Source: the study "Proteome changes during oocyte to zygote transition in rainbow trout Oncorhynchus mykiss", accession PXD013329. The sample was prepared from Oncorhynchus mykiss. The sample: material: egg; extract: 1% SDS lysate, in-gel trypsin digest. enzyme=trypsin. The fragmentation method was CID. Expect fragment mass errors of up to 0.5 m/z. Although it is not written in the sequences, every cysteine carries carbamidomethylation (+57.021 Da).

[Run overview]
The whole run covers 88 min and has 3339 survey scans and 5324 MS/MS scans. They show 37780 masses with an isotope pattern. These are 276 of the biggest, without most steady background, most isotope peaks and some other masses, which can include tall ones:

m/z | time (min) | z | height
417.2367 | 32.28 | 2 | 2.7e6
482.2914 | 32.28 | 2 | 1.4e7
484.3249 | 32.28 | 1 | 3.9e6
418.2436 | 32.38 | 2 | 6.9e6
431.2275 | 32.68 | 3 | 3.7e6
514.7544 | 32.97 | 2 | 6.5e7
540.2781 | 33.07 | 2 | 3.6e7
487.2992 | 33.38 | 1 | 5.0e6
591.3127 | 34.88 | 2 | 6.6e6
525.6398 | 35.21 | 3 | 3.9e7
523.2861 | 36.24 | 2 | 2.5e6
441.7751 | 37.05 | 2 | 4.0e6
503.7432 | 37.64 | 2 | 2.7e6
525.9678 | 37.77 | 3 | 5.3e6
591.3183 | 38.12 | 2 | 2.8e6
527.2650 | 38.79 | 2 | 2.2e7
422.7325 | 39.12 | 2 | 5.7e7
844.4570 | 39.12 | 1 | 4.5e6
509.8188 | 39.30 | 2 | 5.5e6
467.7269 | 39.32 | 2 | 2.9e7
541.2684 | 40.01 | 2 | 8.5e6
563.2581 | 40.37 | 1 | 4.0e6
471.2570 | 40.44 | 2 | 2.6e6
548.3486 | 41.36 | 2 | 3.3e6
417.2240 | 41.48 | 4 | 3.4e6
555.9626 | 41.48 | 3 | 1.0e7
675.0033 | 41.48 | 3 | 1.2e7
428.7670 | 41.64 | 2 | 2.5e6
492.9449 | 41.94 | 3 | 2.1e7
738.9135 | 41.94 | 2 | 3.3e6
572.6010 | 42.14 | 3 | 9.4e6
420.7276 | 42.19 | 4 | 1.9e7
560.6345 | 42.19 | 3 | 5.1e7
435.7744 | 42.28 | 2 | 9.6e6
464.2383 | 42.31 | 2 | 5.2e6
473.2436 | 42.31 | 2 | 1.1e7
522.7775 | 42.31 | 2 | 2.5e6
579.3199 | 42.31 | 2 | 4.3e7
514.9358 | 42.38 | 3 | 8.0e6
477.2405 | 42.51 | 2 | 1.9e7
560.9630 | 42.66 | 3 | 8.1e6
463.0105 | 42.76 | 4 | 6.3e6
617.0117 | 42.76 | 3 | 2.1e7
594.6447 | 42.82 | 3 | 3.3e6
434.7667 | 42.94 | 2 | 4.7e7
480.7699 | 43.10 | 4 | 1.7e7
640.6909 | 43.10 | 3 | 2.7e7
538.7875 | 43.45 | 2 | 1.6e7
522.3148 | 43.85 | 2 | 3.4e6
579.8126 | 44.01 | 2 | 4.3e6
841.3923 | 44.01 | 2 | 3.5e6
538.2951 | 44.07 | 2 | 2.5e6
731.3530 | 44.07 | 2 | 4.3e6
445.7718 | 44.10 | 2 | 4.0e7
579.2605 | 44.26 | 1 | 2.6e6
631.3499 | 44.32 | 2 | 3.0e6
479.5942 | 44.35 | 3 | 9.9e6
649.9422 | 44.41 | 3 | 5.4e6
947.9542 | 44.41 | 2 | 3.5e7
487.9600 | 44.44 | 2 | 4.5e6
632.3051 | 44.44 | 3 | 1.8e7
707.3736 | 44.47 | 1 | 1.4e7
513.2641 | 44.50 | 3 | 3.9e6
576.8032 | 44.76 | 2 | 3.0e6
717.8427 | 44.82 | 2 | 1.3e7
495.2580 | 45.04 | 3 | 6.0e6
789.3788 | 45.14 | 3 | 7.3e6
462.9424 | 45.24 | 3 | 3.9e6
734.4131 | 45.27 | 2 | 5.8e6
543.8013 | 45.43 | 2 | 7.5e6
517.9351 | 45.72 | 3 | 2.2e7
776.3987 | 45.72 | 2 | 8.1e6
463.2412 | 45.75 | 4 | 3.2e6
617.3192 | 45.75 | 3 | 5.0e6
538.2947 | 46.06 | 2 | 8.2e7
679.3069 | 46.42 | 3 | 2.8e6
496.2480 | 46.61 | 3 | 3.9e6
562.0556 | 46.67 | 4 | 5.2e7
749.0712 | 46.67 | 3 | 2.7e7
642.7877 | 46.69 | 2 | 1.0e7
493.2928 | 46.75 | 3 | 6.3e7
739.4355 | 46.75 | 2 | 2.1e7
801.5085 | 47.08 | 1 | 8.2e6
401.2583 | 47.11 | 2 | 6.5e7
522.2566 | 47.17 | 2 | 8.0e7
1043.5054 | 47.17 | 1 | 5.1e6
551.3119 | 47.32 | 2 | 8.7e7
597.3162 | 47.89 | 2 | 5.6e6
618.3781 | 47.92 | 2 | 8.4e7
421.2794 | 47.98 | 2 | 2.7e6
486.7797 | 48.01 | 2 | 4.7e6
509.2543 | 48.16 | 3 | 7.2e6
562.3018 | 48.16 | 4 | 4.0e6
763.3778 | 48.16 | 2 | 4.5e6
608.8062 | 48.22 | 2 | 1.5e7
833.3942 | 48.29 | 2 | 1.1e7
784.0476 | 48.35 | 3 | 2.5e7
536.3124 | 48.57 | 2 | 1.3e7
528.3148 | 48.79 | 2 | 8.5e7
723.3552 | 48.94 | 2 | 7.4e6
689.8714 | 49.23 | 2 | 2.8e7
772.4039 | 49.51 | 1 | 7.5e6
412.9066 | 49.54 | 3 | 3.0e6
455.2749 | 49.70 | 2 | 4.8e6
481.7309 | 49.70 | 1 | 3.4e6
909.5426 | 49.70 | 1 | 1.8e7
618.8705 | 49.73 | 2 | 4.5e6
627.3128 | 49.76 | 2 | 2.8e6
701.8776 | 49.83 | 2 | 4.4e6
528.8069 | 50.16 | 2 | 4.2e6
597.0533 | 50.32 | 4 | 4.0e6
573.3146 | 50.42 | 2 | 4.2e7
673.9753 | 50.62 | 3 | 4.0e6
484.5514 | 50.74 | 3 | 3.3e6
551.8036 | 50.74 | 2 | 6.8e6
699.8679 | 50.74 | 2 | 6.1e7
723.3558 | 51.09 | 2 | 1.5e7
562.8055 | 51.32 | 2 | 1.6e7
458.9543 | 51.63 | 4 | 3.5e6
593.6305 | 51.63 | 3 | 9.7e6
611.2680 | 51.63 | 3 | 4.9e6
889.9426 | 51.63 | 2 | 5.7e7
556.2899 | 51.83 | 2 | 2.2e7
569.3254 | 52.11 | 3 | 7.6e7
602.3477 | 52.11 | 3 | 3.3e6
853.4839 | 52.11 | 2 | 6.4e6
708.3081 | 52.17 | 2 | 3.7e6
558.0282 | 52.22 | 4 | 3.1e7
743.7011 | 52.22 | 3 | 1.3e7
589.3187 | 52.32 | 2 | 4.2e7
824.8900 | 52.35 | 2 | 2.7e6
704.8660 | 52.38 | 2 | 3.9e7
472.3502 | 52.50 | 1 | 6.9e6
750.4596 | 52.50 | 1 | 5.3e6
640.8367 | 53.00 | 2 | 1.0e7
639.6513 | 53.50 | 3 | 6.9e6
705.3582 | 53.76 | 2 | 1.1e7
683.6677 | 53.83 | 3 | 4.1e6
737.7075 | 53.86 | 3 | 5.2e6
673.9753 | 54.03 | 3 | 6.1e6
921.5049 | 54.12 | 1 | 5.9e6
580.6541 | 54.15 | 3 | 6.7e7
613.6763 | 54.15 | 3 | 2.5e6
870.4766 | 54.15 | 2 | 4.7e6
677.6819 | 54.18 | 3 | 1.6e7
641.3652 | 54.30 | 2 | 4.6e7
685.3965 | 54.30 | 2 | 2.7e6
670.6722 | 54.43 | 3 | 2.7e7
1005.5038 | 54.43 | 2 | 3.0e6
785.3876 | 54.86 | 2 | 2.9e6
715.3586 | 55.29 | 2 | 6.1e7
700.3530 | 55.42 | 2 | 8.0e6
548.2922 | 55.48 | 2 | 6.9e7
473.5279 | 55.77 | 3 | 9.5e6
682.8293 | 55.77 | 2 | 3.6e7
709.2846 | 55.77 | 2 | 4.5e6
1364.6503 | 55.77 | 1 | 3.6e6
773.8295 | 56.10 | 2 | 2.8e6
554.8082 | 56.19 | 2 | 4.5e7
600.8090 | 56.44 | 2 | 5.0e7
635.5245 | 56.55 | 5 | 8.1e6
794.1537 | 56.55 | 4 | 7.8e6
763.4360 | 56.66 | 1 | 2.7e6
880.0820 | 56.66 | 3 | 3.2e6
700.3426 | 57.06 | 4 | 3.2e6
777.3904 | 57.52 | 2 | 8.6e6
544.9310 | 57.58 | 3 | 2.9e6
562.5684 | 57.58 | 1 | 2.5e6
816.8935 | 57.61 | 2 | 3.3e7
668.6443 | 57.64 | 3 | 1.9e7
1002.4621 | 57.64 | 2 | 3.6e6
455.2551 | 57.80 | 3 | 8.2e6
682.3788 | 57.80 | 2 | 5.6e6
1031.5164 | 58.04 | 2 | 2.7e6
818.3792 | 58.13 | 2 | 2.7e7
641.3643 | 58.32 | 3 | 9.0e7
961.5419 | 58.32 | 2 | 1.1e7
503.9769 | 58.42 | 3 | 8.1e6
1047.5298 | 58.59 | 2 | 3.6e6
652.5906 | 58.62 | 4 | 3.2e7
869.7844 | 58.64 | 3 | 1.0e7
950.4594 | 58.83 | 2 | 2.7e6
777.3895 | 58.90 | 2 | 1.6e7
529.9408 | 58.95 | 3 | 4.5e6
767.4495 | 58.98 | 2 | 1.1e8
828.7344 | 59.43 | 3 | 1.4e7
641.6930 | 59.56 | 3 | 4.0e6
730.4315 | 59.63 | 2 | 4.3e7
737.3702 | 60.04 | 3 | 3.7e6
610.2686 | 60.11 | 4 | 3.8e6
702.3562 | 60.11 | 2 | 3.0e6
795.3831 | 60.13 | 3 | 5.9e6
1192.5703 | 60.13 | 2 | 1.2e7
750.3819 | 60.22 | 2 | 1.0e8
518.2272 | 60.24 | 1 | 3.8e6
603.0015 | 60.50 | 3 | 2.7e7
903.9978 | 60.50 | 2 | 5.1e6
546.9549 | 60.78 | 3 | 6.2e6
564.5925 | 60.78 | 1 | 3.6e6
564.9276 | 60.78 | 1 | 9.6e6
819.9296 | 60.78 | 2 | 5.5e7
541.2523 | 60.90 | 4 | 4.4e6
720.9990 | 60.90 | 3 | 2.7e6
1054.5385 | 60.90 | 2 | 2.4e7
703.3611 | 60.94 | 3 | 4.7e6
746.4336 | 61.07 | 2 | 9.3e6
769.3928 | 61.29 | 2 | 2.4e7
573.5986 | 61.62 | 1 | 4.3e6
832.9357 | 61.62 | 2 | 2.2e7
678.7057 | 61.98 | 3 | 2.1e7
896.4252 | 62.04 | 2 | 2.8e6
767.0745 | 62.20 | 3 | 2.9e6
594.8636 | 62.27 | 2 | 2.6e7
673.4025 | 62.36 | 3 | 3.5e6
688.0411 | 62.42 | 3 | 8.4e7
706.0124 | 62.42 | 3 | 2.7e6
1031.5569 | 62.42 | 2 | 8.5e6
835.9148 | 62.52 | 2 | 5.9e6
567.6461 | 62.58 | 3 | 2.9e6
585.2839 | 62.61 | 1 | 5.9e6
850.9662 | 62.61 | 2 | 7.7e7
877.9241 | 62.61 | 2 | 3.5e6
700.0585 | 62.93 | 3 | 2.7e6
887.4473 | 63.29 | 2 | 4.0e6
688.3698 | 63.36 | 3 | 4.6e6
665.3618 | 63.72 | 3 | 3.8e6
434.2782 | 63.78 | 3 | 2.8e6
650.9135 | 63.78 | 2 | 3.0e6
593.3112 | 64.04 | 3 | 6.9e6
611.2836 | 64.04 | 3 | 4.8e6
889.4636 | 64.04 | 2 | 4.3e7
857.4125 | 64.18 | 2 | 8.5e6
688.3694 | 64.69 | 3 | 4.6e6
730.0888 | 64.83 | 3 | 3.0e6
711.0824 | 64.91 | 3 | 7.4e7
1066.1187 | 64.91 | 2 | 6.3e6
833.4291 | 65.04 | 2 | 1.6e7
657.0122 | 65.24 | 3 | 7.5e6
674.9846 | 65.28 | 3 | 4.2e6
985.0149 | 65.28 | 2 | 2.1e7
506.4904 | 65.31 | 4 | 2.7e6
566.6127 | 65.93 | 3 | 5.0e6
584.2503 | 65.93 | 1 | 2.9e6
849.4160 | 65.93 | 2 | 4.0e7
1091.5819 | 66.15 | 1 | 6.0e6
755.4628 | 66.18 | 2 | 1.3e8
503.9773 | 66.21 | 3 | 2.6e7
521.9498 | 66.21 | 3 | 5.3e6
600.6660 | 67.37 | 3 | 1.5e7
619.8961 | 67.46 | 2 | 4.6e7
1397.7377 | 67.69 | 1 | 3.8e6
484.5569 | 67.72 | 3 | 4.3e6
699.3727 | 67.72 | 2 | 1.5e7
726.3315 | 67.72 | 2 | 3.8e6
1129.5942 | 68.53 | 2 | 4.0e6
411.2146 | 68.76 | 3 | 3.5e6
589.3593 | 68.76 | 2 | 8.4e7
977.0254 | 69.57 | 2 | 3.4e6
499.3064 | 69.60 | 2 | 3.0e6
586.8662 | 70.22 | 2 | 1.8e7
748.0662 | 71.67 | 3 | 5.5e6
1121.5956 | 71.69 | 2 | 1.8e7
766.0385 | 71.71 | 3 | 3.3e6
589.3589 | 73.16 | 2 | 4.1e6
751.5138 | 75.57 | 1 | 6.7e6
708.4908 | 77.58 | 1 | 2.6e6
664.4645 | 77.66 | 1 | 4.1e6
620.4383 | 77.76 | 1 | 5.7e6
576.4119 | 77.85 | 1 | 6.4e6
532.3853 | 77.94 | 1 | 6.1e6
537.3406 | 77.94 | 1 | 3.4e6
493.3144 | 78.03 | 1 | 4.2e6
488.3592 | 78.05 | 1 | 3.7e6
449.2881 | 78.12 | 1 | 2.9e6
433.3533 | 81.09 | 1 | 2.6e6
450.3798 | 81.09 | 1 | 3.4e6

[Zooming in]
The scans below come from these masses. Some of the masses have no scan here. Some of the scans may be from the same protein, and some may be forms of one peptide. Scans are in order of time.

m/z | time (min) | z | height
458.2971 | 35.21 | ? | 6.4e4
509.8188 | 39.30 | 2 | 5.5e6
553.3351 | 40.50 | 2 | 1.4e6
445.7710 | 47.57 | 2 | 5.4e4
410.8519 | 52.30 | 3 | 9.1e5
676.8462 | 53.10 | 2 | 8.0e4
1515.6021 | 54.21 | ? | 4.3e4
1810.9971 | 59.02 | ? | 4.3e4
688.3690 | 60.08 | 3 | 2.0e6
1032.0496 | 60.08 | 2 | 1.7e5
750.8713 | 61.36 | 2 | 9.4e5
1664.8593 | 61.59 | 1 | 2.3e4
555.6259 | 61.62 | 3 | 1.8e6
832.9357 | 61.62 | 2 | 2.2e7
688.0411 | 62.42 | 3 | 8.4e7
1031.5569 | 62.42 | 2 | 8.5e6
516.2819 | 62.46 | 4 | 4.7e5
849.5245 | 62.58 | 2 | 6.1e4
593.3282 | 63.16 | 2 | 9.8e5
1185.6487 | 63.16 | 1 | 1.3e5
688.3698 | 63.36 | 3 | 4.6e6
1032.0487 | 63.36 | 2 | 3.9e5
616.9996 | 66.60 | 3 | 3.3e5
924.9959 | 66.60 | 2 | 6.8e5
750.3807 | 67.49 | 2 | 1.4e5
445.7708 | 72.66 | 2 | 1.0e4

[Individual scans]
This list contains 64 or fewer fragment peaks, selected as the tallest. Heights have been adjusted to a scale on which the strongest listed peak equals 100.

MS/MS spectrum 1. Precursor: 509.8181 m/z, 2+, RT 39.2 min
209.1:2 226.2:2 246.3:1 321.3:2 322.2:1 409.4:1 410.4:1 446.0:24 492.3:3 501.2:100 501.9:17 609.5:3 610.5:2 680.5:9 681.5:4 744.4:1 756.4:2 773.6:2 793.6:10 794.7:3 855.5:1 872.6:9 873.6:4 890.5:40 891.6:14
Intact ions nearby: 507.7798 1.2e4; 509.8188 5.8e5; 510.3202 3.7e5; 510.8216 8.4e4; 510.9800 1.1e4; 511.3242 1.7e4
What each peak is: y2 = 246.3 | y3 = 409.4 | y5 = 609.5 | y6 = 680.5 | y7 = 793.6 | y8 = 890.5 | y8²⁺ = 446.0 | b2 = 226.2 | b6 = 610.5 | b7 = 773.6 | b8 = 872.6 | b3-H2O = 321.3 | prec-H2O²⁺ = 501.2 | y6 M+1 = 681.5 | y7 M+1 = 794.7 | y8 M+1 = 891.6
Best hit: KPLASIYVK, 99%
Protein: Vitellogenin (vtg1, Q92093)

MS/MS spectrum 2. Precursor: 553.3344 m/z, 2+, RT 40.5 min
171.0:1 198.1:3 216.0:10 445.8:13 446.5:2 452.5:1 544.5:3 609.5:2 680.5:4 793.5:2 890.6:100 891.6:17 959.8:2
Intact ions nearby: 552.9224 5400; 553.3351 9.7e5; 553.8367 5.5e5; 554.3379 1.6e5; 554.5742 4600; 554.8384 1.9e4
Compared with scan 1, this peptide measures about 87.03 Da heavier. Shared peaks include that scan's y5, y7, y8 and y8²⁺. Moved by the same mass: that scan's b8 to 959.8 (b9 here).
What each peak is: y5 = 609.5 | y7 = 793.5 | y8 = 890.6 | y8²⁺ = 445.8 | b2 = 216.0 | b9 = 959.8 | b2-H2O = 198.1 | prec-H2O²⁺ = 544.5 | y8 M+1 = 891.6
Best hit: SKPLASIYVK, 99%
Protein: Vitellogenin (vtg1, Q92093)

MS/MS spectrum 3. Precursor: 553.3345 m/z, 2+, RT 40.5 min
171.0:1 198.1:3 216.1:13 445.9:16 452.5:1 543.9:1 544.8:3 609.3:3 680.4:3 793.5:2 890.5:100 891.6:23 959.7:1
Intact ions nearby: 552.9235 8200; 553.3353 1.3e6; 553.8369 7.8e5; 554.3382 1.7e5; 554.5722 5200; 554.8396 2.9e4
The same precursor as scan 2 and at about the same time. Shared peaks include that scan's b2, b9, y5, y7, y8 and y8²⁺.
What each peak is: y5 = 609.3 | y7 = 793.5 | y8 = 890.5 | y8²⁺ = 445.9 | b2 = 216.1 | b9 = 959.7 | b2-H2O = 198.1 | y8 M+1 = 891.6
Best hit: SKPLASIYVK, 99%
Protein: Vitellogenin (vtg1, Q92093)

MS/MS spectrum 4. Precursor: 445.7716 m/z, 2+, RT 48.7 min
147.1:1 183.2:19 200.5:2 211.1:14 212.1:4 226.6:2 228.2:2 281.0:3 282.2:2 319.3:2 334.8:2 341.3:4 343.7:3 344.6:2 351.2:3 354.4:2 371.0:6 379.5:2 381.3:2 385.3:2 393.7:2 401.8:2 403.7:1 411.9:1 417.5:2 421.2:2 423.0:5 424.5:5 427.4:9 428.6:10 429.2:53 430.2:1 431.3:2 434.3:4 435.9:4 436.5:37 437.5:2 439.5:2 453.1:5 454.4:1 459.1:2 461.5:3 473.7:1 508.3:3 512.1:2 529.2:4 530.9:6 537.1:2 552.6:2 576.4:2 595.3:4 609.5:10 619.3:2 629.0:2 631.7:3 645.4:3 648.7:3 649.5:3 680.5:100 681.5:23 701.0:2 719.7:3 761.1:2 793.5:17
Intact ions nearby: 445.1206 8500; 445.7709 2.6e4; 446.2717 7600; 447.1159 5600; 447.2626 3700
Relative to scan 1, this peptide measures about 128.09 Da lighter. Shared peaks include that scan's y5, y6 and y7. Shifted by that mass: scan 1's b7 to 645.4 (b6 here).
What each peak is: y5 = 609.5 | y6 = 680.5 | y7 = 793.5 | b2 = 211.1 | b3 = 282.2 | b6 = 645.4 | y2-H2O = 228.2 | b4-H2O = 351.2 | a2 = 183.2 | prec-H2O²⁺ = 436.5 | y6 M+1 = 681.5
Best hit: PLASIYVK, 95%
Protein: Vitellogenin (vtg1, Q92093)

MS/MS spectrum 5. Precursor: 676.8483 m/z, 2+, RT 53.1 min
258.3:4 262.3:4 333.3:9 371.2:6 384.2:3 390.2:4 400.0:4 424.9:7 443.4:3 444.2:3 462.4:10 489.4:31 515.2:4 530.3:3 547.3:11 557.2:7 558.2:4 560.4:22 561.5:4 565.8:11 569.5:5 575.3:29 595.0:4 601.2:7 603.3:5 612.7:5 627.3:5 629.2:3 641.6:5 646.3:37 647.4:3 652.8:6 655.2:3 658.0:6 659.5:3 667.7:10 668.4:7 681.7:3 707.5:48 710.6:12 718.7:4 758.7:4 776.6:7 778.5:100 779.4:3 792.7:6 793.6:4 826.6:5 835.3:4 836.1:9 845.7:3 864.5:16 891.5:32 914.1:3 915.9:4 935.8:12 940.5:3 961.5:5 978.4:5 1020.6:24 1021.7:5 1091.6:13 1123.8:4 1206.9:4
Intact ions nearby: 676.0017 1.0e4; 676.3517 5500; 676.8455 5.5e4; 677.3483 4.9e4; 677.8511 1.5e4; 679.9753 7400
What each peak is: y2 = 262.3 | y4 = 489.4 | y5 = 560.4 | y6 = 707.5 | y7 = 778.5 | y8 = 891.5 | y9 = 1020.6 | b3 = 333.3 | b4 = 462.4 | b5 = 575.3 | b6 = 646.3 | b8 = 864.5 | b9 = 978.4 | b10 = 1091.6 | y10-H2O²⁺ = 565.8 | b4-H2O = 444.2 | b9-NH3 = 961.5 | a5 = 547.3 | prec-H2O²⁺ = 667.7 | y5 M+1 = 561.5 | b6 M+1 = 647.4 | y7 M+1 = 779.4 | y9 M+1 = 1021.7
Best hit: FGQEIAFANIDK, 99%
Protein: Vitellogenin (vtg1, Q92093)

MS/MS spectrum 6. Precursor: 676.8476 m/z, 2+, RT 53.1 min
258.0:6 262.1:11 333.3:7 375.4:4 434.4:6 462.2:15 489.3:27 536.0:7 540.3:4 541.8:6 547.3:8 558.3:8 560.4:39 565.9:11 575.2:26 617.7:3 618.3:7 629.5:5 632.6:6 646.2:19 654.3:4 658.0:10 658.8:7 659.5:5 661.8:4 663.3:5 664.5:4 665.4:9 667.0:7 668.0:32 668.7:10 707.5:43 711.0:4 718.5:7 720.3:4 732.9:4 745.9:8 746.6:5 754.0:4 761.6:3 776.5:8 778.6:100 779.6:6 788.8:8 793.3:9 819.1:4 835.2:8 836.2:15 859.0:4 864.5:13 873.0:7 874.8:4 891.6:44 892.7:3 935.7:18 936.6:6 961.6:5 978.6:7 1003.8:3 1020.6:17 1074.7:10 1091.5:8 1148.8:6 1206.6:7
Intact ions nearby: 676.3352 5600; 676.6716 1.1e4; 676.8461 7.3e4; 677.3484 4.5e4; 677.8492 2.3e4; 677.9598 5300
The same precursor as scan 5 and at about the same time. Recurring here: scan 5's b10, y2, y4, y5, y6, y7, y8 and y9.
What each peak is: y2 = 262.1 | y3 = 375.4 | y4 = 489.3 | y5 = 560.4 | y6 = 707.5 | y7 = 778.6 | y8 = 891.6 | y9 = 1020.6 | y10 = 1148.8 | b3 = 333.3 | b4 = 462.2 | b5 = 575.2 | b6 = 646.2 | b7 = 793.3 | b8 = 864.5 | b9 = 978.6 | b10 = 1091.5 | b11 = 1206.6 | y10-H2O²⁺ = 565.9 | b5-NH3 = 558.3 | b6-NH3 = 629.5 | b7-NH3 = 776.5 | b9-NH3 = 961.6 | b10-NH3 = 1074.7 | a4 = 434.4 | a5 = 547.3 | a6 = 618.3 | prec-H2O²⁺ = 668.0 | prec-NH3²⁺ = 668.7 | y7 M+1 = 779.6 | y8 M+1 = 892.7
Best hit: FGQEIAFANIDK, 99%
Protein: Vitellogenin (vtg1, Q92093)

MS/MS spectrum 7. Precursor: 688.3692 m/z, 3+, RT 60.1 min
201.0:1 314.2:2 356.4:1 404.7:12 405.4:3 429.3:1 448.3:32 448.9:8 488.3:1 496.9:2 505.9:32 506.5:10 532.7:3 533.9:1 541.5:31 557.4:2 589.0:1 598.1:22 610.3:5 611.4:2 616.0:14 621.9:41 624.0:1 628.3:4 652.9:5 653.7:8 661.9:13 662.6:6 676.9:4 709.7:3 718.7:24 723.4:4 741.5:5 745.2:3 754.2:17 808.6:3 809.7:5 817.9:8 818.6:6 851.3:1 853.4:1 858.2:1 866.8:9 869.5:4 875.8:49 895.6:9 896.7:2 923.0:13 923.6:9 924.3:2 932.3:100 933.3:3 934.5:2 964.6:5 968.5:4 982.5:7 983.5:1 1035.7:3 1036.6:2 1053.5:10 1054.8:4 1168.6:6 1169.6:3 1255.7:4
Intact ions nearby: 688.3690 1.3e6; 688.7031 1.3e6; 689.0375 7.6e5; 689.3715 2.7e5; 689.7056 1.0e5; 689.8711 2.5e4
What each peak is: y8²⁺ = 404.7 | y9 = 895.6 | y9²⁺ = 448.3 | y10²⁺ = 505.9 | y11²⁺ = 541.5 | y12²⁺ = 598.1 | y13²⁺ = 661.9 | y14²⁺ = 718.7 | y15²⁺ = 754.2 | y16²⁺ = 817.9 | y17²⁺ = 875.8 | y18²⁺ = 932.3 | y18³⁺ = 621.9 | b7 = 741.5 | b8 = 869.5 | b9 = 982.5 | b10 = 1053.5 | b11 = 1168.6 | b12 = 1255.7 | b13²⁺ = 676.9 | y13-H2O²⁺ = 652.9 | y18-H2O²⁺ = 923.0 | b6-H2O = 610.3 | b7-H2O = 723.4 | b9-H2O = 964.6 | b10-H2O = 1035.7 | y17-H2O²⁺ or y17-NH3²⁺ = 866.8 | b6-H2O M+1 = 611.4 | y9 M+1 = 896.7 | b9 M+1 = 983.5 | b11 M+1 = 1169.6
Best hit: SIIDQALQLAN(+0.98)SPSAHALGR, 99%
Protein: Vitellogenin (vtg1, Q92093)

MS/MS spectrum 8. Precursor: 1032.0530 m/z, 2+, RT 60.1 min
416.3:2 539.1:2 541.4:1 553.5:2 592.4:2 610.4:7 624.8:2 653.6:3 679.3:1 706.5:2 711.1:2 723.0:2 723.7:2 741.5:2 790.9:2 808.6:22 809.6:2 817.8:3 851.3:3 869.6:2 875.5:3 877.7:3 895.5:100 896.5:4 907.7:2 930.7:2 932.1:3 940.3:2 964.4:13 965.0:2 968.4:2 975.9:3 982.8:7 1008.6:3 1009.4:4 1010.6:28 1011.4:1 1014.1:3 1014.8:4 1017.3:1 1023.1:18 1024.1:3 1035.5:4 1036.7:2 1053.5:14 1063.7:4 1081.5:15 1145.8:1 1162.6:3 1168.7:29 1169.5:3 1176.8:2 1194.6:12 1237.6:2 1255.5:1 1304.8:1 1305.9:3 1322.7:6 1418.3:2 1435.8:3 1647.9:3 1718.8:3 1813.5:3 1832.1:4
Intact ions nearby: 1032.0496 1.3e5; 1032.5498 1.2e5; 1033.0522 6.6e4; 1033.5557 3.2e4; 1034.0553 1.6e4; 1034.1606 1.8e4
Same neutral mass as scan 7, in a different charge state and at about the same time. Recurring here: that scan's b7, b9, b10, b11, y9, y17²⁺ and y18²⁺.
What each peak is: y4 = 416.3 | y5 = 553.5 | y8 = 808.6 | y9 = 895.5 | y10 = 1010.6 | y11 = 1081.5 | y12 = 1194.6 | y13 = 1322.7 | y14 = 1435.8 | y17²⁺ = 875.5 | y18²⁺ = 932.1 | b7 = 741.5 | b9 = 982.8 | b10 = 1053.5 | b11 = 1168.7 | b16 = 1647.9 | b17 = 1718.8 | b18 = 1832.1 | y11-H2O = 1063.7 | b6-H2O = 610.4 | b9-H2O = 964.4 | b10-H2O = 1035.5 | prec-H2O²⁺ = 1023.1 | y8 M+1 = 809.6 | y9 M+1 = 896.5 | y10 M+1 = 1011.4 | b11 M+1 = 1169.5
Best hit: SIIDQALQLAN(+0.98)SPSAHALGR, 99%
Protein: Vitellogenin (vtg1, Q92093)

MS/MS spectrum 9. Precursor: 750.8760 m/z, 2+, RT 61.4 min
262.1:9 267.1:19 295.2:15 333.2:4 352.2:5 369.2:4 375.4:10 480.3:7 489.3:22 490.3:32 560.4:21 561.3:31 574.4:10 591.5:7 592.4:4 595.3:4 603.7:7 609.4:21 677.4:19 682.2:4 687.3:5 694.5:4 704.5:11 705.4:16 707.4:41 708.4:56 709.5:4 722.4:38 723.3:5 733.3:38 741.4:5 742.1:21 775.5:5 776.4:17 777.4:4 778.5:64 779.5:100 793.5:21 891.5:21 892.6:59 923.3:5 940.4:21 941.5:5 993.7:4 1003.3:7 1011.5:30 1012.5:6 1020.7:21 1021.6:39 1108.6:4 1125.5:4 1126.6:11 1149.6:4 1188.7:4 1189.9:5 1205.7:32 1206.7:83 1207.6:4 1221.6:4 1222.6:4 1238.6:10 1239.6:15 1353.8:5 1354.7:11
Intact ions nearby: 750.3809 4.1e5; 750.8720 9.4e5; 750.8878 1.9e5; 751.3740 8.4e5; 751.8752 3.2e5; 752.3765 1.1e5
Relative to scan 5, the neutral mass is about 148.06 Da heavier. The peaks in common include that scan's y2. Moved by the same mass: that scan's b9 to 1126.6 (b10 here), b10 to 1239.6 (b11 here), y5 to 708.4 (y6 here).
What each peak is: y2 = 262.1 | y3 = 375.4 | y4 = 490.3 | y5 = 561.3 | y6 = 708.4 | y7 = 779.5 | y8 = 892.6 | y9 = 1021.6 | y10 = 1149.6 | y11 = 1206.7 | y12 = 1353.8 | y12²⁺ = 677.4 | b2 = 295.2 | b3 = 352.2 | b4 = 480.3 | b5 = 609.4 | b6 = 722.4 | b7 = 793.5 | b8 = 940.4 | b9 = 1011.5 | b10 = 1126.6 | b11 = 1239.6 | b12 = 1354.7 | y11-H2O = 1188.7 | b6-NH3 = 705.4 | b7-H2O = 775.5 | b7-NH3 = 776.4 | b10-H2O = 1108.6 | b11-H2O = 1221.6 | a2 = 267.1 | a6 = 694.5 | prec-H2O²⁺ = 742.1 | y6 M+1 = 709.5 | b6 M+1 = 723.3 | b7-NH3 M+1 = 777.4 | b8 M+1 = 941.5 | b9 M+1 = 1012.5 | y11 M+1 = 1207.6
Best hit: FFGQEIAFAN(+0.98)IDK, 98%
Protein: Vitellogenin (vtg1, Q92093)

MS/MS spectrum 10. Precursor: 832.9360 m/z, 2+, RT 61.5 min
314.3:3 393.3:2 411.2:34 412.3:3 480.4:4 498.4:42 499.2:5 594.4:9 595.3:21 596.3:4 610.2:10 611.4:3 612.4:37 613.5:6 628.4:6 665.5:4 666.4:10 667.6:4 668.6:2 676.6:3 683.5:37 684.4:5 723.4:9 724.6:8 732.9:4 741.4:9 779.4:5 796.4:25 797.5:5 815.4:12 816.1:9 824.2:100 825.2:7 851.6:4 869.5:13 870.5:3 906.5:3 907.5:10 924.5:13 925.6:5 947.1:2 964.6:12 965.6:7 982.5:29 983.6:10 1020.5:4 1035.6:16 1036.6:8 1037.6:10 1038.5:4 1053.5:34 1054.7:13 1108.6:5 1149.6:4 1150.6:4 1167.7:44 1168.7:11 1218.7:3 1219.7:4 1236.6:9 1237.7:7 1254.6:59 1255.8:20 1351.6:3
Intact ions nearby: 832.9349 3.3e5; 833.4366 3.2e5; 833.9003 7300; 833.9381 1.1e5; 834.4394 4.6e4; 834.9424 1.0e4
Against scan 7, the neutral mass is about 398.23 Da lighter. The peaks in common include scan 7's b7, b8, b9 and b10. Moved by the same mass, divided by the ion's charge: that scan's y17²⁺ to 676.6 (y13²⁺ here), y18²⁺ to 732.9 (y14²⁺ here).
What each peak is: y4 = 411.2 | y5 = 498.4 | y6 = 612.4 | y7 = 683.5 | y8 = 796.4 | y9 = 924.5 | y10 = 1037.6 | y11 = 1108.6 | y12 = 1236.6 | y13²⁺ = 676.6 | y14²⁺ = 732.9 | b6 = 628.4 | b7 = 741.4 | b8 = 869.5 | b9 = 982.5 | b10 = 1053.5 | b11 = 1167.7 | b12 = 1254.6 | y4-H2O = 393.3 | y5-H2O = 480.4 | y6-H2O = 594.4 | y6-NH3 = 595.3 | y7-NH3 = 666.4 | y8-NH3 = 779.4 | y9-H2O = 906.5 | y9-NH3 = 907.5 | y10-NH3 = 1020.5 | y12-H2O = 1218.7 | y12-NH3 = 1219.7 | b6-H2O = 610.2 | b7-H2O = 723.4 | b8-H2O = 851.6 | b9-H2O = 964.6 | b10-H2O = 1035.6 | b11-H2O = 1149.6 | b11-NH3 = 1150.6 | prec-H2O²⁺ = 824.2 | y4 M+1 = 412.3 | y5 M+1 = 499.2 | y6-NH3 M+1 = 596.3 | y6 M+1 = 613.5 | y7 M+1 = 684.4 | y8 M+1 = 797.5 | b8 M+1 = 870.5 | y9 M+1 = 925.6 | b9 M+1 = 983.6 | y10 M+1 = 1038.5 | b10 M+1 = 1054.7 | b11 M+1 = 1168.7 | b12 M+1 = 1255.8
Best hit: SIIDQALQLANSPSAH, 99%
Protein: Vitellogenin (vtg1, Q92093)

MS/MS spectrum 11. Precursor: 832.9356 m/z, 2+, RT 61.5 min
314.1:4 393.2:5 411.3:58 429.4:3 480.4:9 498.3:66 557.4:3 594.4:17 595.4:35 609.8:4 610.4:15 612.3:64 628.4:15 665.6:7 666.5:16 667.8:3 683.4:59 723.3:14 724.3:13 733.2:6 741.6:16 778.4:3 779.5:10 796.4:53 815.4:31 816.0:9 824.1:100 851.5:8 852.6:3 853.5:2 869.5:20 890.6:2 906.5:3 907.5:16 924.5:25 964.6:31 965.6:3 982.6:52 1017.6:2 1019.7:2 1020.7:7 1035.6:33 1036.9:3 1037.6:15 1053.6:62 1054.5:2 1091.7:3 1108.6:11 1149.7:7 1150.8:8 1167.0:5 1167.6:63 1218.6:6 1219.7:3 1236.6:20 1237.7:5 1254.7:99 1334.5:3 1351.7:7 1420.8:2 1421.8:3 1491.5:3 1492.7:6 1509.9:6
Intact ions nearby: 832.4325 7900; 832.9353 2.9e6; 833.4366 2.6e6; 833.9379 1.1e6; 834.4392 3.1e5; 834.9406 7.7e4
Same precursor as scan 10 and at about the same time. Shared peaks include scan 10's y6, y7, y8, y9, y10, y11, y12 and y14²⁺.
What each peak is: y5 = 498.3 | y6 = 612.3 | y7 = 683.4 | y8 = 796.4 | y9 = 924.5 | y10 = 1037.6 | y11 = 1108.6 | y12 = 1236.6 | y14²⁺ = 733.2 | b4 = 429.4 | b5 = 557.4 | b6 = 628.4 | b7 = 741.6 | b8 = 869.5 | b9 = 982.6 | b10 = 1053.6 | b11 = 1167.6 | b12 = 1254.7 | b15 = 1509.9 | y4-H2O = 393.2 | y6-H2O = 594.4 | y8-H2O = 778.4 | y8-NH3 = 779.5 | y9-H2O = 906.5 | y9-NH3 = 907.5 | y10-NH3 = 1020.7 | y11-NH3 = 1091.7 | y12-H2O = 1218.6 | b6-H2O = 610.4 | b8-H2O = 851.5 | b9-H2O = 964.6 | b10-H2O = 1035.6 | b11-H2O = 1149.7 | b11-NH3 = 1150.8 | b14-H2O = 1420.8 | b14-NH3 = 1421.8 | y4 or b4-H2O = 411.3 | prec-H2O²⁺ = 824.1 | b10 M+1 = 1054.5
Best hit: SIIDQALQLANSPSAH, 99%
Protein: Vitellogenin (vtg1, Q92093)

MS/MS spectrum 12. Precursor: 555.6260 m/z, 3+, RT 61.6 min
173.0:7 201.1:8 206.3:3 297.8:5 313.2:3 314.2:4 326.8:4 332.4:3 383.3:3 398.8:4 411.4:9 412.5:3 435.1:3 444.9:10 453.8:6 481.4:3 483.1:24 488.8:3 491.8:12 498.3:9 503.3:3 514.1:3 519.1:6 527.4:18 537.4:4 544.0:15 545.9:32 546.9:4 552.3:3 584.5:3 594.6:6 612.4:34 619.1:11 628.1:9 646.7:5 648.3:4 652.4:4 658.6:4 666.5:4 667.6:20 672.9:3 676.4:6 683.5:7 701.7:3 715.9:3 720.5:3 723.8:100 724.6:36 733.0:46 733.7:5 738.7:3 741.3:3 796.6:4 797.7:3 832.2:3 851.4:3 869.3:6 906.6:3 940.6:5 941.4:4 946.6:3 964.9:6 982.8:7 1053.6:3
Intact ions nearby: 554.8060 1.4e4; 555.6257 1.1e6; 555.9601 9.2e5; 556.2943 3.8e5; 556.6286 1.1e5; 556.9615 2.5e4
Same neutral mass as scan 11, at another charge and at about the same time. Shared peaks include scan 11's b9, b10, y5, y6, y7, y8 and y14²⁺.
What each peak is: y5 = 498.3 | y6 = 612.4 | y7 = 683.5 | y8 = 796.6 | y8²⁺ = 398.8 | y14²⁺ = 733.0 | b2 = 201.1 | b9 = 982.8 | b9²⁺ = 491.8 | b10 = 1053.6 | b10²⁺ = 527.4 | b12²⁺ = 628.1 | y11-H2O²⁺ = 545.9 | b9-H2O²⁺ = 483.1 | y4 or b4-H2O = 411.4 | y12²⁺ or b12-H2O²⁺ = 619.1 | b13-H2O²⁺ or y13-H2O²⁺ = 667.6
Best hit: SIIDQALQLANSPSAH, 99%
Protein: Vitellogenin (vtg1, Q92093)

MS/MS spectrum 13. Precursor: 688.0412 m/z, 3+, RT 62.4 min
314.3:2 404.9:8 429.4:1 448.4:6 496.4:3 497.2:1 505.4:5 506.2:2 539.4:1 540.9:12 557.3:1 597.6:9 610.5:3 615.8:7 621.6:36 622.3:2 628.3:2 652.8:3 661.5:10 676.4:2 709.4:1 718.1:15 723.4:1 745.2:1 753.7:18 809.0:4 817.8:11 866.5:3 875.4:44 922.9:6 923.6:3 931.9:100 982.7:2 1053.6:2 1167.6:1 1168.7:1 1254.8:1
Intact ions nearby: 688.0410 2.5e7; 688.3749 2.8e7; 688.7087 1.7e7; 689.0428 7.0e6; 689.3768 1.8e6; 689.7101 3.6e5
Against scan 7, this peptide measures about 0.98 Da lighter. Shared peaks include that scan's y9²⁺, y10²⁺, y12²⁺, y13²⁺, y16²⁺, y17²⁺, y18²⁺ and y18³⁺.
What each peak is: y8²⁺ = 404.9 | y9²⁺ = 448.4 | y10²⁺ = 505.4 | y11²⁺ = 540.9 | y12²⁺ = 597.6 | y13²⁺ = 661.5 | y14²⁺ = 718.1 | y15²⁺ = 753.7 | y16²⁺ = 817.8 | y17²⁺ = 875.4 | y18²⁺ = 931.9 | y18³⁺ = 621.6 | b6 = 628.3 | b10 = 1053.6 | b11 = 1167.6 | b13²⁺ = 676.4 | y10-H2O²⁺ = 496.4 | b6-H2O = 610.5 | b11 M+1 = 1168.7
Best hit: SIIDQALQLANSPSAHALGR, 99%
Protein: Vitellogenin (vtg1, Q92093)

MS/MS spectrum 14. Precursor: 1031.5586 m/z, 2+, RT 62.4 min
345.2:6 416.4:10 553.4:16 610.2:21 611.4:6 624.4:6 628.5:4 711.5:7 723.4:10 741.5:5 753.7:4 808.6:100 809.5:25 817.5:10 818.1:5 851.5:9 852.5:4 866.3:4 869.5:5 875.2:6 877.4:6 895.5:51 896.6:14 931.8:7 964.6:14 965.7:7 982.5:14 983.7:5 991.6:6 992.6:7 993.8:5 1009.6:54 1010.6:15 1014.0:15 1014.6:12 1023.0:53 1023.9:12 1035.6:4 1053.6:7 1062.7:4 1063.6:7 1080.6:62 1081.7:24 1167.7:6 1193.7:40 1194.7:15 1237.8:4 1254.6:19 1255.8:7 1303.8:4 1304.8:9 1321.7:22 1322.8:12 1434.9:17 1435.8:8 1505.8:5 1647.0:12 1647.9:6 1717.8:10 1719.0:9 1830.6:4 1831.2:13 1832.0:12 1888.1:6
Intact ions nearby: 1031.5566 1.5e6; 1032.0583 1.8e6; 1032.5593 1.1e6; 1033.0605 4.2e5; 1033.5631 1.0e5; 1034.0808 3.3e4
The same neutral mass as scan 13, at another charge and at about the same time. The peaks in common include scan 13's b6, b10, b11, y15²⁺, y16²⁺, y17²⁺ and y18²⁺.
What each peak is: y3 = 345.2 | y4 = 416.4 | y5 = 553.4 | y6 = 624.4 | y7 = 711.5 | y8 = 808.6 | y9 = 895.5 | y10 = 1009.6 | y11 = 1080.6 | y12 = 1193.7 | y13 = 1321.7 | y14 = 1434.9 | y15 = 1505.8 | y15²⁺ = 753.7 | y16²⁺ = 817.5 | y17²⁺ = 875.2 | y18²⁺ = 931.8 | b6 = 628.5 | b7 = 741.5 | b8 = 869.5 | b9 = 982.5 | b10 = 1053.6 | b11 = 1167.7 | b12 = 1254.6 | b16 = 1647.0 | b17 = 1717.8 | b18 = 1831.2 | b19 = 1888.1 | y9-H2O = 877.4 | y10-H2O = 991.6 | y10-NH3 = 992.6 | y11-H2O = 1062.7 | y11-NH3 = 1063.6 | y13-H2O = 1303.8 | y13-NH3 = 1304.8 | b6-H2O = 610.2 | b7-H2O = 723.4 | b8-H2O = 851.5 | b9-H2O = 964.6 | b10-H2O = 1035.6 | b12-NH3 = 1237.8 | prec-H2O²⁺ = 1023.0 | y8 M+1 = 809.5 | y9 M+1 = 896.6 | b9 M+1 = 983.7 | y10 M+1 = 1010.6 | y11 M+1 = 1081.7 | y12 M+1 = 1194.7 | y13 M+1 = 1322.8 | y14 M+1 = 1435.8 | b16 M+1 = 1647.9 | b17 M+1 = 1719.0
Best hit: SIIDQALQLANSPSAHALGR, 99%
Protein: Vitellogenin (vtg1, Q92093)

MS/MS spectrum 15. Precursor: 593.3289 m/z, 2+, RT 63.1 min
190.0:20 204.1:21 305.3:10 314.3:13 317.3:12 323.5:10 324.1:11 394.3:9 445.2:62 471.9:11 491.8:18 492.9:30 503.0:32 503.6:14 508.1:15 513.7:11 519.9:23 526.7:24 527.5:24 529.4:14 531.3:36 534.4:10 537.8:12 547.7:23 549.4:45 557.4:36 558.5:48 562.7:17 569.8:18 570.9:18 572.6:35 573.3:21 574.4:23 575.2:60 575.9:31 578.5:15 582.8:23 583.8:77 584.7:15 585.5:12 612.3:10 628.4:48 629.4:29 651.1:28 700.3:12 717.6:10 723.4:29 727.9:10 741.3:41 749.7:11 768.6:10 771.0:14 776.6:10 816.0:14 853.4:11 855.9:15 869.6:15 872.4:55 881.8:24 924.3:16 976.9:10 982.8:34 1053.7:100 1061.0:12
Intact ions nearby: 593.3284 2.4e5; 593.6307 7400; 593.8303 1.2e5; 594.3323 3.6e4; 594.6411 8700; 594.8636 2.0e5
Relative to scan 12, the neutral mass is about 479.21 Da lighter. Shared peaks include that scan's b9 and b10. Moved by the same mass: scan 12's y7 to 204.1 (y2 here), y8 to 317.3 (y3 here).
What each peak is: y2 = 204.1 | y3 = 317.3 | y4 = 445.2 | y5 = 558.5 | y8 = 872.4 | b3 = 314.3 | b5 = 557.4 | b6 = 628.4 | b7 = 741.3 | b8 = 869.6 | b9 = 982.8 | b10 = 1053.7 | b7-H2O = 723.4
Best hit: SIIDQALQLAN, 99%
Protein: Vitellogenin (vtg1, Q92093)

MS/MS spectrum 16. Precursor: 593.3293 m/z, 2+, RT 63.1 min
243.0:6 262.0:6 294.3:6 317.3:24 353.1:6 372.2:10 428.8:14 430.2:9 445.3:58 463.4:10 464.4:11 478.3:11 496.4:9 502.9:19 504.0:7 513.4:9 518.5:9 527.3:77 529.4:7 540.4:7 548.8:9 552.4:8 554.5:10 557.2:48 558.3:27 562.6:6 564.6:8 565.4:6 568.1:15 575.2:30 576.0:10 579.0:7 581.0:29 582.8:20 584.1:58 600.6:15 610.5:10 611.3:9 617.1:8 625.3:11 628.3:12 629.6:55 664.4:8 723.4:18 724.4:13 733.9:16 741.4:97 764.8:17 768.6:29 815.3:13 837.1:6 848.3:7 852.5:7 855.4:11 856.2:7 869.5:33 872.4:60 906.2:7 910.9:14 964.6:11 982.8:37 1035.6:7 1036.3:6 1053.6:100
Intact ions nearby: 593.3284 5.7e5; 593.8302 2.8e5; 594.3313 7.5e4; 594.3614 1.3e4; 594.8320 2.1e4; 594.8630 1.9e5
The same precursor as scan 15 and at about the same time. Shared peaks include scan 15's b5, b6, b7, b8, b10, y3, y4 and y8.
What each peak is: y3 = 317.3 | y4 = 445.3 | y6 = 629.6 | y8 = 872.4 | b5 = 557.2 | b6 = 628.3 | b7 = 741.4 | b8 = 869.5 | b10 = 1053.6 | y8-NH3 = 855.4 | b6-H2O = 610.5 | b7-H2O = 723.4 | b8-NH3 = 852.5 | b9-H2O = 964.6 | b10-H2O = 1035.6 | a5 = 529.4 | prec-H2O²⁺ = 584.1 | y8-NH3 M+1 = 856.2
Best hit: SIIDQALQLAN, 99%
Protein: Vitellogenin (vtg1, Q92093)

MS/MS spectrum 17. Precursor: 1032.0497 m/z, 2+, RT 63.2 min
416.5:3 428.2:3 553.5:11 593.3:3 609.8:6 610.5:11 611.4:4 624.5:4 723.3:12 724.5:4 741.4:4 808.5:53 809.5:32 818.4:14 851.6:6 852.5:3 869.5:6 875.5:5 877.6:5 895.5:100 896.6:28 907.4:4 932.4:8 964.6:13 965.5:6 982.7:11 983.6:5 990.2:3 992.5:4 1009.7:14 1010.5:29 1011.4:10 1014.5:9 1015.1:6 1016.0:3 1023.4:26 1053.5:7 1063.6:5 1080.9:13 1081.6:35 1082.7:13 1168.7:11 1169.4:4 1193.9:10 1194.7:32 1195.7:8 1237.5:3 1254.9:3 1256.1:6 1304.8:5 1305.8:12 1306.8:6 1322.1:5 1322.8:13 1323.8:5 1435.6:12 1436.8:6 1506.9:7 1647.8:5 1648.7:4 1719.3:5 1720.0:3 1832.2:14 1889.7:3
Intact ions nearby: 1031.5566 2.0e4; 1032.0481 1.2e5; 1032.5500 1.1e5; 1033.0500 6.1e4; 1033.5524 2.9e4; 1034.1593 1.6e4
Same neutral mass as scan 7, in a different charge state, but 3 min later. Recurring here: scan 7's b7, b8, b9, b11, y9, y16²⁺ and y17²⁺.
What each peak is: y4 = 416.5 | y5 = 553.5 | y6 = 624.5 | y8 = 808.5 | y9 = 895.5 | y10 = 1010.5 | y11 = 1081.6 | y12 = 1194.7 | y13 = 1322.8 | y14 = 1435.6 | y15 = 1506.9 | y16²⁺ = 818.4 | y17²⁺ = 875.5 | b7 = 741.4 | b8 = 869.5 | b9 = 982.7 | b11 = 1168.7 | b16 = 1647.8 | b18 = 1832.2 | y9-H2O = 877.6 | y10-H2O = 992.5 | y11-H2O = 1063.6 | y13-H2O = 1304.8 | y13-NH3 = 1305.8 | b6-H2O = 610.5 | b7-H2O = 723.3 | b8-H2O = 851.6 | b9-H2O = 964.6 | prec-H2O²⁺ = 1023.4 | y8 M+1 = 809.5 | y9 M+1 = 896.6 | b9 M+1 = 983.6 | y10 M+1 = 1011.4 | y11 M+1 = 1082.7 | y12 M+1 = 1195.7 | y13-NH3 M+1 = 1306.8 | y13 M+1 = 1323.8 | y14 M+1 = 1436.8 | b16 M+1 = 1648.7
Best hit: SIIDQALQLAN(+0.98)SPSAHALGR, 99%
Protein: Vitellogenin (vtg1, Q92093)

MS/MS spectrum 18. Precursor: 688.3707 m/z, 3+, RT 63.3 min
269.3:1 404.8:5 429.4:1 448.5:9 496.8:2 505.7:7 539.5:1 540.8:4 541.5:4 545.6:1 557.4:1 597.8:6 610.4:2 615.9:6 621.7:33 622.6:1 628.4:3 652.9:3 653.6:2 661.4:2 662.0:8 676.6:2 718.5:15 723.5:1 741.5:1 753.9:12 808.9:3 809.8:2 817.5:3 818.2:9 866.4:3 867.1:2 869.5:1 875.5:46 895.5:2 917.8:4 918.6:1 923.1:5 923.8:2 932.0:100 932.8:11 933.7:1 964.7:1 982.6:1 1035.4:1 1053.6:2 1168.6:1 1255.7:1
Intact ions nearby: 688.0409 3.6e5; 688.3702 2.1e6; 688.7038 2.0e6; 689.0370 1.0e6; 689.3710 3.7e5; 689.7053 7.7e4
The same neutral mass as scan 8, in a different charge state, but 3 min later. Recurring here: that scan's b10, y9, y17²⁺ and y18²⁺.
What each peak is: y8²⁺ = 404.8 | y9 = 895.5 | y9²⁺ = 448.5 | y10²⁺ = 505.7 | y11²⁺ = 541.5 | y12²⁺ = 597.8 | y13²⁺ = 662.0 | y14²⁺ = 718.5 | y15²⁺ = 753.9 | y16²⁺ = 818.2 | y17²⁺ = 875.5 | y18²⁺ = 932.0 | y18³⁺ = 621.7 | b10 = 1053.6 | b12 = 1255.7 | y13-H2O²⁺ = 652.9 | y18-H2O²⁺ = 923.1 | b6-H2O = 610.4
Best hit: SIIDQALQLAN(+0.98)SPSAHALGR, 98%
Protein: Vitellogenin (vtg1, Q92093)

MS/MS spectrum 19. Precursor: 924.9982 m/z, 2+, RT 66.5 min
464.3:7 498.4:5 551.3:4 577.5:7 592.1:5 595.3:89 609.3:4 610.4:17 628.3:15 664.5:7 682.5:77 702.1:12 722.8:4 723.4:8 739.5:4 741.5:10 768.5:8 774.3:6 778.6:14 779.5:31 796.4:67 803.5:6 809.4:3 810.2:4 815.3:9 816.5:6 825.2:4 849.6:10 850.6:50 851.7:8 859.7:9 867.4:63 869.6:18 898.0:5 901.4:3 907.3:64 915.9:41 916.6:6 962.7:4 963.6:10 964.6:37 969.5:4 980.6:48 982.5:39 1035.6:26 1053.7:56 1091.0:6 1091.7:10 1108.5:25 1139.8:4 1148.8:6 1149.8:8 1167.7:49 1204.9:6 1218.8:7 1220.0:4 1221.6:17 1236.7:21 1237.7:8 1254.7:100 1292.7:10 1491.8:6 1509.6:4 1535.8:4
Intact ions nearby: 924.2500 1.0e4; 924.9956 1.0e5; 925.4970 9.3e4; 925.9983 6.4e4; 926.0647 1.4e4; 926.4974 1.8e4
Against scan 10, the neutral mass is about 184.12 Da heavier. Shared peaks include that scan's b6, b7, b8, b9, b10, b11 and b12. Moved by the same mass: scan 10's y4 to 595.3 (y6 here), y5 to 682.5 (y7 here), y6 to 796.4 (y8 here), y7 to 867.4 (y9 here), y8 to 980.6 (y10 here).
What each peak is: y5 = 498.4 | y6 = 595.3 | y7 = 682.5 | y8 = 796.4 | y9 = 867.4 | y10 = 980.6 | y11 = 1108.5 | y12 = 1221.6 | y13 = 1292.7 | y15 = 1535.8 | y15²⁺ = 768.5 | y16²⁺ = 825.2 | b6 = 628.3 | b7 = 741.5 | b8 = 869.6 | b9 = 982.5 | b10 = 1053.7 | b11 = 1167.7 | b12 = 1254.7 | b15 = 1509.6 | b17²⁺ = 859.7 | y9-H2O = 849.6 | y10-NH3 = 963.6 | y11-NH3 = 1091.7 | y14-H2O²⁺ = 702.1 | b6-H2O = 610.4 | b7-H2O = 723.4 | b9-H2O = 964.6 | b10-H2O = 1035.6 | b11-H2O = 1149.8 | b12-H2O = 1236.7 | b15-H2O = 1491.8 | prec-H2O²⁺ = 915.9
Best hit: SIIDQALQLANSPSAHAL, 99%
Protein: Vitellogenin (vtg1, Q92093)

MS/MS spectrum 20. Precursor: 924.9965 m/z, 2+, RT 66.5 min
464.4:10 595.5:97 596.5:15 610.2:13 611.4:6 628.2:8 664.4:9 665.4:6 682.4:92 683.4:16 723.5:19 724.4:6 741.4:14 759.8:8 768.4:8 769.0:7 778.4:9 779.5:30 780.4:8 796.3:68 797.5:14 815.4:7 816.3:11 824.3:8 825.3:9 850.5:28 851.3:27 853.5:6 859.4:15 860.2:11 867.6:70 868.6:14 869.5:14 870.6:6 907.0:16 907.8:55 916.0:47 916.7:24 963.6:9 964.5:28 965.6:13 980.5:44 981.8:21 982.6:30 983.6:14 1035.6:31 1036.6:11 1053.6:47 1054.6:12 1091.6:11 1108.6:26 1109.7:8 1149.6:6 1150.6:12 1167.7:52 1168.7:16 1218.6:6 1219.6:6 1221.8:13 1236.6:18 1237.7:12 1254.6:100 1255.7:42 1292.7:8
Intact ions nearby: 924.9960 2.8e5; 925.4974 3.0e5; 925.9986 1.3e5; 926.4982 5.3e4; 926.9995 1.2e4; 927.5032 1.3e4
The same precursor as scan 19 and at about the same time. Shared peaks include scan 19's y6, y7, y8, y9, y10, y11, y13 and y15²⁺.
What each peak is: y6 = 595.5 | y7 = 682.4 | y8 = 796.3 | y9 = 867.6 | y10 = 980.5 | y11 = 1108.6 | y13 = 1292.7 | y15²⁺ = 768.4 | b7 = 741.4 | b8 = 869.5 | b9 = 982.6 | b10 = 1053.6 | b11 = 1167.7 | b12 = 1254.6 | b17²⁺ = 859.4 | y7-H2O = 664.4 | y8-H2O = 778.4 | y8-NH3 = 779.5 | b9-H2O = 964.5 | b10-H2O = 1035.6 | b11-H2O = 1149.6 | b11-NH3 = 1150.6 | b12-H2O = 1236.6 | prec-H2O²⁺ = 916.0 | y6 M+1 = 596.5 | y7 M+1 = 683.4 | y8-NH3 M+1 = 780.4 | y8 M+1 = 797.5 | y9 M+1 = 868.6 | b8 M+1 = 870.6 | b9-H2O M+1 = 965.6 | b9 M+1 = 983.6 | b10 M+1 = 1054.6 | y11 M+1 = 1109.7 | b11 M+1 = 1168.7 | b12-H2O M+1 = 1237.7 | b12 M+1 = 1255.7
Best hit: SIIDQALQLANSPSAHAL, 99%
Protein: Vitellogenin (vtg1, Q92093)

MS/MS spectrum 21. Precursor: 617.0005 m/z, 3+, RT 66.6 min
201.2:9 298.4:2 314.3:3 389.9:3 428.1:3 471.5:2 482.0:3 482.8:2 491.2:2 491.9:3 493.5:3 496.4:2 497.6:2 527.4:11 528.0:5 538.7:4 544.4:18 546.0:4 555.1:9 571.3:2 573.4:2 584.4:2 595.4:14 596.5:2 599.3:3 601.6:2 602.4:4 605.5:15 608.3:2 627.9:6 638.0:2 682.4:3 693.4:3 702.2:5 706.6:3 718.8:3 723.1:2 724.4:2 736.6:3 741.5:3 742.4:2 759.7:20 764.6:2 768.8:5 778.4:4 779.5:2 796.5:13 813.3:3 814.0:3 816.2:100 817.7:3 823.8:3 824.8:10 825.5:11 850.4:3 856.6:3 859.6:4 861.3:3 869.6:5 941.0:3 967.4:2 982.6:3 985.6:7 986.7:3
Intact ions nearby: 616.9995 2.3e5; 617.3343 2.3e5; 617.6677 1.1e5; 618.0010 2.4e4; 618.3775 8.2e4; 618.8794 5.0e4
Same neutral mass as scan 20, at another charge and at about the same time. The peaks in common include scan 20's b7, b8, b9, b17²⁺, y6, y7 and y8.
What each peak is: y6 = 595.4 | y7 = 682.4 | y8 = 796.5 | y11²⁺ = 555.1 | y16²⁺ = 824.8 | b2 = 201.2 | b3 = 314.3 | b7 = 741.5 | b8 = 869.6 | b9 = 982.6 | b10²⁺ = 527.4 | b17²⁺ = 859.6 | y8-H2O = 778.4 | y15-H2O²⁺ = 759.7 | y16-H2O²⁺ = 816.2 | y6 M+1 = 596.5
Best hit: SIIDQALQLANSPSAHAL, 99%
Protein: Vitellogenin (vtg1, Q92093)

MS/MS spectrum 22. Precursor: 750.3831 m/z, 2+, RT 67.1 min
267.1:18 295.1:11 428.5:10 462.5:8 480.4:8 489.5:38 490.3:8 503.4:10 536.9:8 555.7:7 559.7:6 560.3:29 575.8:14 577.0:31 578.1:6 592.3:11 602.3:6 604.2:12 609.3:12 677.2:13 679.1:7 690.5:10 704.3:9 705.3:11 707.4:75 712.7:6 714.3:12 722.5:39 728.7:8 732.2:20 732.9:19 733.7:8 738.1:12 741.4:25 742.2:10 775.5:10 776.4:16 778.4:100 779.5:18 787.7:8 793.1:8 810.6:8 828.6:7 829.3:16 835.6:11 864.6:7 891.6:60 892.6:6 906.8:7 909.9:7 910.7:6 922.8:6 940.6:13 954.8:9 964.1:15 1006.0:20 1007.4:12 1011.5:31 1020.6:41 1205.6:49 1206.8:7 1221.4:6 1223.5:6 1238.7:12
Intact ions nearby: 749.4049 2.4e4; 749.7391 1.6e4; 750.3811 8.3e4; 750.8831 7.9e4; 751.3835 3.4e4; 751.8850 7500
Relative to scan 9, the neutral mass is about 0.99 Da lighter. The peaks in common include scan 9's b2, b4, b5, b6, b8 and b9.
What each peak is: y5 = 560.3 | y6 = 707.4 | y7 = 778.4 | y8 = 891.6 | y9 = 1020.6 | y11 = 1205.6 | b2 = 295.1 | b4 = 480.4 | b5 = 609.3 | b6 = 722.5 | b8 = 940.6 | b9 = 1011.5 | b11 = 1238.7 | b5-NH3 = 592.3 | b6-H2O = 704.3 | b6-NH3 = 705.3 | b7-H2O = 775.5 | b7-NH3 = 776.4 | a2 = 267.1 | prec-H2O²⁺ = 741.4 | y7 M+1 = 779.5 | y8 M+1 = 892.6 | y11 M+1 = 1206.8
Best hit: FFGQEIAFANIDK, 99%
Protein: Vitellogenin (vtg1, Q92093)

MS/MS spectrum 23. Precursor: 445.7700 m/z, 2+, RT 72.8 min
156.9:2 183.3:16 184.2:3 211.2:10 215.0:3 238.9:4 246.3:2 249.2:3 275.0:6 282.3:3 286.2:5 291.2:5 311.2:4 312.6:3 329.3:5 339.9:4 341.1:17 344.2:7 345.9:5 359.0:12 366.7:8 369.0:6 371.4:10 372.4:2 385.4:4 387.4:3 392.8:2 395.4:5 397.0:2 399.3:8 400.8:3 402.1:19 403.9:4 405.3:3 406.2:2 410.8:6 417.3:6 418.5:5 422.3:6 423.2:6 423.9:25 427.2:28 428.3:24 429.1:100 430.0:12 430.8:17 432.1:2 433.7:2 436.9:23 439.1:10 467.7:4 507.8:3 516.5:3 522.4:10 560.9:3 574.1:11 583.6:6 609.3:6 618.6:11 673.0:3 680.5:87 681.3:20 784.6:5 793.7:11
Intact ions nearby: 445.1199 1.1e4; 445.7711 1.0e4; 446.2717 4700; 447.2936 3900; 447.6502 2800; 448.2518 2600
Same precursor as scan 4, but 24 min later. The peaks in common include scan 4's b2, b3, y5, y6 and y7.
What each peak is: y2 = 246.3 | y4 = 522.4 | y5 = 609.3 | y6 = 680.5 | y7 = 793.7 | b2 = 211.2 | b3 = 282.3 | a2 = 183.3 | prec-H2O²⁺ = 436.9 | y6 M+1 = 681.3
Best hit: PLASIYVK, 90%
Protein: Vitellogenin (vtg1, Q92093)

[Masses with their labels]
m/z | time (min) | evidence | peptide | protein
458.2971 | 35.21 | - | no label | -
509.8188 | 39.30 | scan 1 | KPLASIYVK | vtg1
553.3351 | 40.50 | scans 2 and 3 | SKPLASIYVK | vtg1
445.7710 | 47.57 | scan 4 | PLASIYVK | vtg1
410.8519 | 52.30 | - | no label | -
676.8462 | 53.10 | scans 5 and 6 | FGQEIAFANIDK | vtg1
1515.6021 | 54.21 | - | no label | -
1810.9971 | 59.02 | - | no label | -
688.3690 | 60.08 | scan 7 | SIIDQALQLAN(+0.98)SPSAHALGR | vtg1
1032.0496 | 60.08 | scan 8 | SIIDQALQLAN(+0.98)SPSAHALGR | vtg1
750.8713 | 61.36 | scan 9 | FFGQEIAFAN(+0.98)IDK | vtg1
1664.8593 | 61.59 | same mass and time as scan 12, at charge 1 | SIIDQALQLANSPSAH | vtg1
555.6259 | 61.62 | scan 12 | SIIDQALQLANSPSAH | vtg1
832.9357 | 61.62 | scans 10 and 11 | SIIDQALQLANSPSAH | vtg1
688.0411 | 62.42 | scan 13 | SIIDQALQLANSPSAHALGR | vtg1
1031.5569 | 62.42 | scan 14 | SIIDQALQLANSPSAHALGR | vtg1
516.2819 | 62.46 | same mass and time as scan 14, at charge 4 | SIIDQALQLANSPSAHALGR | vtg1
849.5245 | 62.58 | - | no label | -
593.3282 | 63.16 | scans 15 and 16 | SIIDQALQLAN | vtg1
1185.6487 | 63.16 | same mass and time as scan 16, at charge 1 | SIIDQALQLAN | vtg1
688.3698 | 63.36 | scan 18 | SIIDQALQLAN(+0.98)SPSAHALGR | vtg1
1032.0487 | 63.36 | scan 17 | SIIDQALQLAN(+0.98)SPSAHALGR | vtg1
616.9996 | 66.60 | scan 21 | SIIDQALQLANSPSAHAL | vtg1
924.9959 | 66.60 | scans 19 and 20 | SIIDQALQLANSPSAHAL | vtg1
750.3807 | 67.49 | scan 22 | FFGQEIAFANIDK | vtg1
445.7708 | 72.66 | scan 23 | PLASIYVK | vtg1

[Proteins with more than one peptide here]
- Scans 1, 2, 3, 4, 5, 6, 7, 8, 9, 10, 11, 12, 13, 14, 15, 16, 17, 18, 19, 20, 21, 22 and 23: 9 peptides of Vitellogenin (vtg1, Q92093). These scans cover residues 723-765 of its 1659 residues.